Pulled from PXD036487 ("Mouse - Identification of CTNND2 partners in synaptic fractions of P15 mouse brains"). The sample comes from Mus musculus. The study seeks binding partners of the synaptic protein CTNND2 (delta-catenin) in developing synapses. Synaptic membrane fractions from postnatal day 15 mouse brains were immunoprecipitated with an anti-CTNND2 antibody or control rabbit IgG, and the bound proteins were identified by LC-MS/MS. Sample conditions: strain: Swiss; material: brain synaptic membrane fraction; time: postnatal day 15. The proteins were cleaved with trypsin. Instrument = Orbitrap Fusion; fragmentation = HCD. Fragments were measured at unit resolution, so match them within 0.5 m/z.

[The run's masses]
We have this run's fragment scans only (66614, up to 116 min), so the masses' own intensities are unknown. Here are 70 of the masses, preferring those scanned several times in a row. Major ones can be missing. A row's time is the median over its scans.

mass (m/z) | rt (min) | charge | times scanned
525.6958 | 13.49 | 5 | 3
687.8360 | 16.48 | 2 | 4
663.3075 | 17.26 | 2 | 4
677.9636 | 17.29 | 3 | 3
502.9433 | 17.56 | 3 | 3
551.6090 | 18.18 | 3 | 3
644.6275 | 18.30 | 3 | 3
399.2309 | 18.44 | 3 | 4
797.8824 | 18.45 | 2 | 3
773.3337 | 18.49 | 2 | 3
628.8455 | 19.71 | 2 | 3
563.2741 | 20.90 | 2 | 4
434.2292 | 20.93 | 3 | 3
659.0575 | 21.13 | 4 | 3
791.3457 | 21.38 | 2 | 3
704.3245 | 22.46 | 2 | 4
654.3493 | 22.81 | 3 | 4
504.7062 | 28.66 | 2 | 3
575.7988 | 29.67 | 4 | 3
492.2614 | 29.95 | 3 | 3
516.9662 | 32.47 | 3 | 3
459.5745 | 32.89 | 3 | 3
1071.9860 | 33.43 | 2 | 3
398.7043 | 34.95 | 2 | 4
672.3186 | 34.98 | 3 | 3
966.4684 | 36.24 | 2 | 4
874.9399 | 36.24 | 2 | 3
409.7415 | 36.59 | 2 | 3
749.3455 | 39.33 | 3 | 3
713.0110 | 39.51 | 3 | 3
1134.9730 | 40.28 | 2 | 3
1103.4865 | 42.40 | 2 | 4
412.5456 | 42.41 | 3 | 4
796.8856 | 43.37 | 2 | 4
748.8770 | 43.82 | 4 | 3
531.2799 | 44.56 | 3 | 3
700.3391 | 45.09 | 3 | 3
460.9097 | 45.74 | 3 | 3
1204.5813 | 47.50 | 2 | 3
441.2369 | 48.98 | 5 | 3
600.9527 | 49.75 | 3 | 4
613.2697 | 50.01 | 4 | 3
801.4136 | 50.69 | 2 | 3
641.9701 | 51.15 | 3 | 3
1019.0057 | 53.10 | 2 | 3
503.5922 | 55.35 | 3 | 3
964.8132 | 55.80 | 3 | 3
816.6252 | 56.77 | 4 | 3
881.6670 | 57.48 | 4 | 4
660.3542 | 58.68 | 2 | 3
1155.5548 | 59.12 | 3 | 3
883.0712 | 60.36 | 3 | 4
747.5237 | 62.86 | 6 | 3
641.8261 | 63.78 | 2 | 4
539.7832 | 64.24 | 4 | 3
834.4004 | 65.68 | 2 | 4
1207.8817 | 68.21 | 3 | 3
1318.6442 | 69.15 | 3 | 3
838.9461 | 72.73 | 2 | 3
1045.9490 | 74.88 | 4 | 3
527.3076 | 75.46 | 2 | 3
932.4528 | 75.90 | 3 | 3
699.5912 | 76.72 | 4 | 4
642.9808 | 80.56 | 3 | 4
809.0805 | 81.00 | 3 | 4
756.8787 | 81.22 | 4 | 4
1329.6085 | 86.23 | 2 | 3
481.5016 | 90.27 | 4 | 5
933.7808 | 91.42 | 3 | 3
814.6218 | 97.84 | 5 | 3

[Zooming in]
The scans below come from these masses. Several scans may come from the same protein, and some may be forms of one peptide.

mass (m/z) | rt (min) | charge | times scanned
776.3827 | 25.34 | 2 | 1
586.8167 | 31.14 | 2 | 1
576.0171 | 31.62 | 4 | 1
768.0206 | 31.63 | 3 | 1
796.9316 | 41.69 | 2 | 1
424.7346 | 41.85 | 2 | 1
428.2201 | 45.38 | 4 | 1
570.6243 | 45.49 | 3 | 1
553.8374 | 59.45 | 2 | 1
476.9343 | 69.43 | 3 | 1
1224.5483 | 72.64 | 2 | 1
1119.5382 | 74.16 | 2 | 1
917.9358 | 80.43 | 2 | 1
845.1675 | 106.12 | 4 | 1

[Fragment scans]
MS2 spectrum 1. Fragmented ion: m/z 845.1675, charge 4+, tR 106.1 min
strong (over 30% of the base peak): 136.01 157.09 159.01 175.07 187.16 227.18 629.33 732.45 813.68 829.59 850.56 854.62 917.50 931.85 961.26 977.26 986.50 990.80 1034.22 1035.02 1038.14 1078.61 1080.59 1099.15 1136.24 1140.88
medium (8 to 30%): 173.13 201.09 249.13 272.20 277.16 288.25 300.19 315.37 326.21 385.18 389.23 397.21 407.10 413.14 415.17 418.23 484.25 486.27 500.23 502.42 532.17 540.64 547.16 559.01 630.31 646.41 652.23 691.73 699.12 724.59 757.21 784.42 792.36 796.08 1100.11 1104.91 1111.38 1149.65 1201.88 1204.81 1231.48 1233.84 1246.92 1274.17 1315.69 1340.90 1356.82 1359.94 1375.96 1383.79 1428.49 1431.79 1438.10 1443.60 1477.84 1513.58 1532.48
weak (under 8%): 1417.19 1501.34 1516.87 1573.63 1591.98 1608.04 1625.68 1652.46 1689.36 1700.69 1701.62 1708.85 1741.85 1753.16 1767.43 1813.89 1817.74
Peak identities:
175.07 y1
288.25 y2
201.09 y3++
629.33 y5
315.37 y5++
732.45 y6
917.50 y8
1080.59 y9
931.85 y16++
829.59 y21+++
187.16 b2
532.17 b5
850.56 b14++
1099.15 b19++
157.09 y1-H2O
385.18 b4-H2O
977.26 b17-H2O++
136.01 imm(Y)
159.01 imm(W)
630.31 y5 iso1
Proposed peptide: VSSEEEKTEHLLMWLSAPEVYANCPMLLR at M+2
Posterior probability: 99%
From: Cullin-9 (Cul9, Q80TT8)

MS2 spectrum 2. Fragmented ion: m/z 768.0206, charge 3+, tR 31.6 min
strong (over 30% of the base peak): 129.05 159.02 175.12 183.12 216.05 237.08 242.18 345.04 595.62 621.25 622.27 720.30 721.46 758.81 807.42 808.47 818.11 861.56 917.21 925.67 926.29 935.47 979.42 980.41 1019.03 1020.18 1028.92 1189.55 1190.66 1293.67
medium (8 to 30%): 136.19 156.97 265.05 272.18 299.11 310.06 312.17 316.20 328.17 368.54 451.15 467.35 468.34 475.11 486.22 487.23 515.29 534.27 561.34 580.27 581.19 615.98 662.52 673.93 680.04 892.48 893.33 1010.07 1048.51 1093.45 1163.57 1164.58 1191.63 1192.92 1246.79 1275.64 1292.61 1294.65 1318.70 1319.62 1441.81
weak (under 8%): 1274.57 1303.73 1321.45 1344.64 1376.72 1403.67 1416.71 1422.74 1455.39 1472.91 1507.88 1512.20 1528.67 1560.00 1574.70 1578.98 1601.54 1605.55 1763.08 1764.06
Peak identities:
175.12 y1
312.17 y2
1275.64 y11
1376.72 y12
818.11 y15++
926.29 y17++
1019.03 y18++
265.05 b2
451.15 b3
1010.07 y18-H2O++
237.08 a2
156.97 y1-H2O or y2++
580.27 y4 or b4
680.04 y12-H2O++ or y18+++
861.56 y16++ or b16++
136.19 imm(Y)
159.02 imm(W)
Proposed peptide: TYWESNGSTGSHSITLHMHR at M+1
Posterior probability: 99%
From: Cullin-9 (Cul9, Q80TT8)

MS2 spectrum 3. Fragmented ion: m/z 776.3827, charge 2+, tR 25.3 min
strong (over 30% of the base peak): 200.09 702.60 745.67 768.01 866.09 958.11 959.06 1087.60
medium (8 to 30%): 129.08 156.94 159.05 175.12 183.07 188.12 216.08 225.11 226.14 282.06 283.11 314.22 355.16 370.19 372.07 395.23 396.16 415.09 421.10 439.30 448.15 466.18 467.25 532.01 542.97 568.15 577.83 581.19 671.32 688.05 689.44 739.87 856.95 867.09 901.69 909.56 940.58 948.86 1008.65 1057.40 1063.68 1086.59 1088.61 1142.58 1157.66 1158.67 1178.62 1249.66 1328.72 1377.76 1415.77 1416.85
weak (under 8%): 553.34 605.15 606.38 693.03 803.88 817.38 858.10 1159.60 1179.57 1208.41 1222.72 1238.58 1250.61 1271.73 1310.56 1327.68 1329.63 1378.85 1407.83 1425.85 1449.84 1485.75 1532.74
Peak identities:
175.12 y1
702.60 y6
1086.59 y10
1157.66 y11
1327.68 y13
225.11 b2
282.06 b3
395.23 b4
466.18 b5
1377.76 b14
689.44 b14++
1310.56 y13-NH3
448.15 b5-H2O
1378.85 b14 iso1
Proposed peptide: HSGIAPGTEPMPTTR
Posterior probability: 90%
From: Cullin-9 (Cul9, Q80TT8)

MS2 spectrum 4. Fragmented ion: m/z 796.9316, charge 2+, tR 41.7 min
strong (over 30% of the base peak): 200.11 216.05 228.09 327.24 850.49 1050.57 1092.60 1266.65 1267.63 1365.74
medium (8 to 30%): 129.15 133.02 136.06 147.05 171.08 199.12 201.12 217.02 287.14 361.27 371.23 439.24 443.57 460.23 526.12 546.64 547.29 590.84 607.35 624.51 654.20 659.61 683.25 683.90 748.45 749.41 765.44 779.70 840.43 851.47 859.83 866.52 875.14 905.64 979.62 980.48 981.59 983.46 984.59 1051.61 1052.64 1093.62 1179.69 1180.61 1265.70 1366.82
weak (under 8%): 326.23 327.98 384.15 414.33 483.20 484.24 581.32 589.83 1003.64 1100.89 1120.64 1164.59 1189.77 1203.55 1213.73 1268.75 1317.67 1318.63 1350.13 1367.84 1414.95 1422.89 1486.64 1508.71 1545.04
Peak identities:
147.05 y1
439.24 y3
866.52 y7
1092.60 y9
547.29 y9++
1179.69 y10
1266.65 y11
1365.74 y12
228.09 b2
327.24 b3
414.33 b4
1317.67 b12
129.15 y1-H2O
483.20 b5-H2O
581.32 b6-NH3
200.11 a2
136.06 imm(Y)
1093.62 y9 iso1
1180.61 y10 iso1
1267.63 y11 iso1
1366.82 y12 iso1
Proposed peptide: NIVSSPEVISKYEK
Posterior probability: 99%
From: Cullin-9 (Cul9, Q80TT8)

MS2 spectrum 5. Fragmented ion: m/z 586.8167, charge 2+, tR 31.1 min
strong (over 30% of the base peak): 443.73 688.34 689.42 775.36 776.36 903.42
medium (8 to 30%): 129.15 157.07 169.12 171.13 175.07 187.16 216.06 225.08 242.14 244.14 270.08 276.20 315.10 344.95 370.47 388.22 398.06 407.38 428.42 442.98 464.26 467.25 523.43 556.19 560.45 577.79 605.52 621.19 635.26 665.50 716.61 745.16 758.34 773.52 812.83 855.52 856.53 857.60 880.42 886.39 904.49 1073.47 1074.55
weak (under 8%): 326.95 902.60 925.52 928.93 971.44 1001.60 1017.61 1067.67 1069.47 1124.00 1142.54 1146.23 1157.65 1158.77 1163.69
Peak identities:
175.07 y1
276.20 y2
688.34 y6
344.95 y6++
775.36 y7
903.42 y8
1073.47 y10
157.07 b2
270.08 b3
758.34 y7-NH3
886.39 y8-NH3
467.25 b5-H2O
880.42 b9-NH3
129.15 a2
242.14 a3
388.22 y7++ or y3-NH3
577.79 precursor-H2O++
689.42 y6 iso1
776.36 y7 iso1
904.49 y8 iso1
1074.55 y10 iso1
Proposed peptide: VGLQSPSVETR
Posterior probability: 99%
From: Cullin-9 (Cul9, Q80TT8)

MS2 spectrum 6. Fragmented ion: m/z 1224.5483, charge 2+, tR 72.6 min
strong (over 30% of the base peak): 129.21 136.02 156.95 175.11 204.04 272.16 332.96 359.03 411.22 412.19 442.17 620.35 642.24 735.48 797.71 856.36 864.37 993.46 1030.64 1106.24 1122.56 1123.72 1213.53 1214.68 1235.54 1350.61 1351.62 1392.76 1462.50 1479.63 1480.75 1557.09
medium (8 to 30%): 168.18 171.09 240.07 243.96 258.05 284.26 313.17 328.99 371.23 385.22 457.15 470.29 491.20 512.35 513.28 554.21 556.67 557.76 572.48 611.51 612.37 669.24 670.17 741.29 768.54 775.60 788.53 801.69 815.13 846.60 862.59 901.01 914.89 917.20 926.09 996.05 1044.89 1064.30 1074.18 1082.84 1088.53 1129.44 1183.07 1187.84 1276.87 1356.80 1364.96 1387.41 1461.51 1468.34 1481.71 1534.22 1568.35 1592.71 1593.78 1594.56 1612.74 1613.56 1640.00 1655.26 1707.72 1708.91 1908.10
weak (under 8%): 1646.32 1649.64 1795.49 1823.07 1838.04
Peak identities:
175.11 y1
491.20 y5
620.35 y6
735.48 y7
864.37 y8
993.46 y9
1122.56 y10
1235.54 y11
1350.61 y12
1479.63 y13
1592.71 y14
1707.72 y15
171.09 b2
284.26 b3
612.37 b6
741.29 b7
856.36 b8
1213.53 b11
1123.72 y10 iso1
1351.62 y12 iso1
1480.75 y13 iso1
1593.78 y14 iso1
1708.91 y15 iso1
Proposed peptide: VAIQEAEDLEDLEEEDEGTSAR
Posterior probability: 99%
From: La-related protein 6 (Larp6, Q8BN59)

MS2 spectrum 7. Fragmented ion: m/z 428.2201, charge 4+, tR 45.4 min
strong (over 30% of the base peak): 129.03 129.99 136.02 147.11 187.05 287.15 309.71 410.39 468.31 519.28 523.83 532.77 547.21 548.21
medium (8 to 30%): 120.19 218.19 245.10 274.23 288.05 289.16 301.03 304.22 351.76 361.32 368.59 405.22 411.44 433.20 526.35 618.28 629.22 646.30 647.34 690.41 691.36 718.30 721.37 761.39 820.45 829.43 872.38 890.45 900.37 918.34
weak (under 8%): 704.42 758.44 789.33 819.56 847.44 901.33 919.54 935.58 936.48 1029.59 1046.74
Peak identities:
147.11 y1
218.19 y2
289.16 y3
721.37 y6
361.32 y6++
820.45 y7
935.58 y8
468.31 y8++
532.77 y9++
304.22 b2
433.20 b3
547.21 b4
646.30 b5
890.45 b7
129.03 y1-H2O
287.15 b2-NH3
629.22 b5-NH3
758.44 b6-NH3
872.38 b7-H2O
405.22 a3
519.28 a4
618.28 a5
274.23 b4++ or y7+++
548.21 b4 iso1
647.34 b5 iso1
Proposed peptide: FRENVEDVFREAAK
Posterior probability: 99%
From: Rho-related GTP-binding protein RhoF (Rhof, Q8BYP3)

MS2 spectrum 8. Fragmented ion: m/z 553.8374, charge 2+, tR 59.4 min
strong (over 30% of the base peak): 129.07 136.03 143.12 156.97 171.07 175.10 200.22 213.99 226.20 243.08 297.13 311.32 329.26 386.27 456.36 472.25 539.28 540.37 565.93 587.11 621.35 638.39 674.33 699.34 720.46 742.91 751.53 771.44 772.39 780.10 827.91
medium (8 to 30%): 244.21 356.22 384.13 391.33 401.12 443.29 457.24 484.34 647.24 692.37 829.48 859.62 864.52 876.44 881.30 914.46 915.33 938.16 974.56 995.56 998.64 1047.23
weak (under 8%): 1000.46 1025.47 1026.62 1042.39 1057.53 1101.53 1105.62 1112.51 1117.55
Peak identities:
175.10 y1
329.26 y3
539.28 y5
638.39 y6
751.53 y7
864.52 y8
129.07 b2
243.08 b3
356.22 b4
914.46 b10-H2O
540.37 y5 iso1
Proposed peptide: AGNLLVPLGPR
Posterior probability: 99%
From: Cullin-9 (Cul9, Q80TT8)

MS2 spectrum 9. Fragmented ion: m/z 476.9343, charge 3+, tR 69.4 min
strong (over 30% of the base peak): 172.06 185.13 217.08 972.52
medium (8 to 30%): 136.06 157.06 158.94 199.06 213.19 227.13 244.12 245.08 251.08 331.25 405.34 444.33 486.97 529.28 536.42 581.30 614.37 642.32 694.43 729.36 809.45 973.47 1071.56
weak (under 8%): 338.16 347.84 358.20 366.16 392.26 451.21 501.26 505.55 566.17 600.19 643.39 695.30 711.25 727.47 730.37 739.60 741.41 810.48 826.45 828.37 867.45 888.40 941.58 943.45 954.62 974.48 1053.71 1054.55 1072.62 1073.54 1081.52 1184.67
Peak identities:
244.12 y2
331.25 y3
444.33 y4
581.30 y5
694.43 y6
347.84 y6++
809.45 y7
405.34 y7++
972.52 y8
486.97 y8++
1071.56 y9
536.42 y9++
1184.67 y10
245.08 b2
358.20 b3
642.32 b11++
217.08 a2
227.13 b2-H2O or y2-NH3
136.06 imm(Y)
695.30 y6 iso1
810.48 y7 iso1
973.47 y8 iso1
1072.62 y9 iso1
Proposed peptide: MLLVYDLHLSPK
Posterior probability: 99%
From: La-related protein 6 (Larp6, Q8BN59)

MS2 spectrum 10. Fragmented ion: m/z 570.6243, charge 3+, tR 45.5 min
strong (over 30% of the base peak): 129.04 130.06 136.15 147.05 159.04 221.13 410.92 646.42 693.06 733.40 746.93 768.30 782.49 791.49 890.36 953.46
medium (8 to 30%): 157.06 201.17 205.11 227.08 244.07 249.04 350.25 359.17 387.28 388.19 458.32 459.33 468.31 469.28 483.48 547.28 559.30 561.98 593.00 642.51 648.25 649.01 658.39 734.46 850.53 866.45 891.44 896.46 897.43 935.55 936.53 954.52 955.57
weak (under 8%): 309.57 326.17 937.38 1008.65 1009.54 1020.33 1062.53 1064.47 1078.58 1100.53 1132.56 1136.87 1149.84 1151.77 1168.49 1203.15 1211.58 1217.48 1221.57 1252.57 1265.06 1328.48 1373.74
The same neutral mass as scan 7, in a different charge state and at about the same time. Shared peaks include that scan's b4, b5, b7, y1, y8 and y8++.
Peak identities:
147.05 y1
410.92 y7++
935.55 y8
468.31 y8++
1064.47 y9
547.28 b4
646.42 b5
890.36 b7
746.93 b12++
129.04 y1-H2O
201.17 y2-NH3
891.44 b7 iso1
936.53 y8 iso1
Proposed peptide: FRENVEDVFREAAK
Posterior probability: 99%
From: Rho-related GTP-binding protein RhoF (Rhof, Q8BYP3)

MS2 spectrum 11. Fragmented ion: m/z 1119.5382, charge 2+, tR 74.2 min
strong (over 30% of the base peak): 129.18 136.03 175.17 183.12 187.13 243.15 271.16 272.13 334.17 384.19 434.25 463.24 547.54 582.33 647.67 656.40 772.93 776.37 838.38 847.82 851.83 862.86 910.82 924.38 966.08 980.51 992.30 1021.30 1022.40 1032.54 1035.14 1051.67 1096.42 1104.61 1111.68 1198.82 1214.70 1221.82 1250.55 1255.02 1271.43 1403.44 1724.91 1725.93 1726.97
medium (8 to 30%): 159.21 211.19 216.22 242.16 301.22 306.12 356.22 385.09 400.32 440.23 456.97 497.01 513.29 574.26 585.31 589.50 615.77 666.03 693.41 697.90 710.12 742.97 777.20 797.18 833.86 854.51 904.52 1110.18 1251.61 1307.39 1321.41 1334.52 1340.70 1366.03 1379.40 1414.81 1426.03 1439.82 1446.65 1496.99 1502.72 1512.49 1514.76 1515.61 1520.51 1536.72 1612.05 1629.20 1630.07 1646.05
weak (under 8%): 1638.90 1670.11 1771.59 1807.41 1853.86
Peak identities:
175.17 y1
306.12 y2
434.25 y3
1250.55 y11
1514.76 y13
1724.91 y15
862.86 y15++
1853.86 y16
271.16 b3
384.19 b4
513.29 b5
243.15 a3
356.22 a4
582.33 a6
1110.18 precursor-H2O++
136.03 imm(Y)
1251.61 y11 iso1
1725.93 y15 iso1
Proposed peptide: AAQLEPITYTQGLNACEQMR at M+1
Posterior probability: 99%
From: Rho-related GTP-binding protein RhoF (Rhof, Q8BYP3)

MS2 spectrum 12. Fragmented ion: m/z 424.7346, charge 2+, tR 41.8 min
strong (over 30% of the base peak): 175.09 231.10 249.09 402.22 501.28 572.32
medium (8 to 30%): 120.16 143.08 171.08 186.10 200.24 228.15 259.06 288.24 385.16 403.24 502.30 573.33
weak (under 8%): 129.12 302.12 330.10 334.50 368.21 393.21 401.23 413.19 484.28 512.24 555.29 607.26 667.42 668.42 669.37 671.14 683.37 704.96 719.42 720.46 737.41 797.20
Peak identities:
175.09 y1
288.24 y2
402.22 y3
501.28 y4
572.32 y5
719.42 y6
385.16 y3-NH3
484.28 y4-NH3
555.29 y5-NH3
259.06 b2-H2O
330.10 b3-H2O
249.09 a2
120.16 imm(F)
403.24 y3 iso1
502.30 y4 iso1
573.33 y5 iso1
720.46 y6 iso1
Proposed peptide: EFAVNLR
Posterior probability: 99%
From: Cullin-9 (Cul9, Q80TT8)

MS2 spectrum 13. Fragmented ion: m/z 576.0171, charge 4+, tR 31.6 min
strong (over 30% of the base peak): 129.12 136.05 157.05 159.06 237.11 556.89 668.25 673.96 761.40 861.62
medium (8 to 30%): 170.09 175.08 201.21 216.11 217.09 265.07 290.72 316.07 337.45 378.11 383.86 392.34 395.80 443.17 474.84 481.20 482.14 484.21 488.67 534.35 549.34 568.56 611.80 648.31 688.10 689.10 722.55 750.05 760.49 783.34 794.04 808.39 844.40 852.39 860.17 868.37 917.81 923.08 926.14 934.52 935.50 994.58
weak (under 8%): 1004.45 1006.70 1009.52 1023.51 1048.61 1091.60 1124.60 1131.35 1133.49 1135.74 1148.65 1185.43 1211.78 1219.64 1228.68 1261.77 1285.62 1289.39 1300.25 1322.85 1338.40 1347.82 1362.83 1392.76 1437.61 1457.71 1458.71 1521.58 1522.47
Peak identities:
175.08 y1
443.17 y3
994.58 y8
1131.35 y9
926.14 y17++
265.07 b2
157.05 y1-H2O
1091.60 y19-H2O++
1009.52 b9-NH3
1289.39 b12-H2O
237.11 a2
290.72 y4++ or b4++
852.39 b16-H2O++ or y16-H2O++
861.62 y16++ or b16++
136.05 imm(Y)
159.06 imm(W)
Proposed peptide: TYWESNGSTGSHSITLHMHR
Posterior probability: 99%
From: Cullin-9 (Cul9, Q80TT8)

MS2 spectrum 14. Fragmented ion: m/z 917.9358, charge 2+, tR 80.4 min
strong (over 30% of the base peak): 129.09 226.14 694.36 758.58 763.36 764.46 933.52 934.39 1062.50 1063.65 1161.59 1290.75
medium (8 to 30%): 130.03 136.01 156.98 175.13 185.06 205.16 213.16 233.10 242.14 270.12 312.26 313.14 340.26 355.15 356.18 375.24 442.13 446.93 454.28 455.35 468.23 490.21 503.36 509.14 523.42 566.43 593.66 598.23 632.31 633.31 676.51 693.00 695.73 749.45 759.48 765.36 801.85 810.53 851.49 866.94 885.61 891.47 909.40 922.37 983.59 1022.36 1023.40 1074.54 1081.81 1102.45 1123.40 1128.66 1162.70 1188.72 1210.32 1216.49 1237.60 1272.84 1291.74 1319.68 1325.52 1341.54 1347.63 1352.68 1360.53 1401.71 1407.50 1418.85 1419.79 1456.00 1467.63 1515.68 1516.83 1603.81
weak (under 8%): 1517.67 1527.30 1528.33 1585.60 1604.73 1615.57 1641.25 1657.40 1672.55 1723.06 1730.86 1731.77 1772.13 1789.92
Peak identities:
175.13 y1
375.24 y3
503.36 y4
632.31 y5
763.36 y6
933.52 y8
1062.50 y9
1161.59 y10
1290.75 y11
1515.68 y13
758.58 y13++
801.85 y14++
233.10 b2
1401.71 y12-NH3
205.16 a2
633.31 y5 iso1
934.39 y8 iso1
1063.65 y9 iso1
1162.70 y10 iso1
1291.74 y11 iso1
1516.83 y13 iso1
Proposed peptide: TMSPQEVEGLMEQTVR
Posterior probability: 99%
From: Cullin-9 (Cul9, Q80TT8)

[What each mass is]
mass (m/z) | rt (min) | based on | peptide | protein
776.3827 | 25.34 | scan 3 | HSGIAPGTEPMPTTR | Cul9
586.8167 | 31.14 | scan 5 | VGLQSPSVETR | Cul9
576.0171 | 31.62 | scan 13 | TYWESNGSTGSHSITLHMHR | Cul9
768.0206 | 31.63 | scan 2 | TYWESNGSTGSHSITLHMHR at M+1 | Cul9
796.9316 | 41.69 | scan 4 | NIVSSPEVISKYEK | Cul9
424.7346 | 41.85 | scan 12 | EFAVNLR | Cul9
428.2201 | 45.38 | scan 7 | FRENVEDVFREAAK | Rhof
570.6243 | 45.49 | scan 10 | FRENVEDVFREAAK | Rhof
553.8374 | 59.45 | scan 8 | AGNLLVPLGPR | Cul9
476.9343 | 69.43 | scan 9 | MLLVYDLHLSPK | Larp6
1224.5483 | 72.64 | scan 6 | VAIQEAEDLEDLEEEDEGTSAR | Larp6
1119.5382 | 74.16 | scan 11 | AAQLEPITYTQGLNACEQMR at M+1 | Rhof
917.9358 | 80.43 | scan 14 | TMSPQEVEGLMEQTVR | Cul9
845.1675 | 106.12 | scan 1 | VSSEEEKTEHLLMWLSAPEVYANCPMLLR at M+2 | Cul9

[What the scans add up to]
- Scans 1, 2, 3, 4, 5, 8, 12, 13 and 14: 8 peptides of Cullin-9 (Cul9, Q80TT8). These scans cover residues 7-17, 53-81, 902-916, 1194-1213, 2000-2015, 2135-2148, 2312-2318 and 2436-2446 of its 2530 residues.
- Scans 6 and 9: 2 peptides of La-related protein 6 (Larp6, Q8BN59). These scans cover residues 20-41 and 185-196 of its 492 residues.
- Scans 7, 10 and 11: 2 peptides of Rho-related GTP-binding protein RhoF (Rhof, Q8BYP3). These scans cover residues 147-166 and 177-190 of its 211 residues.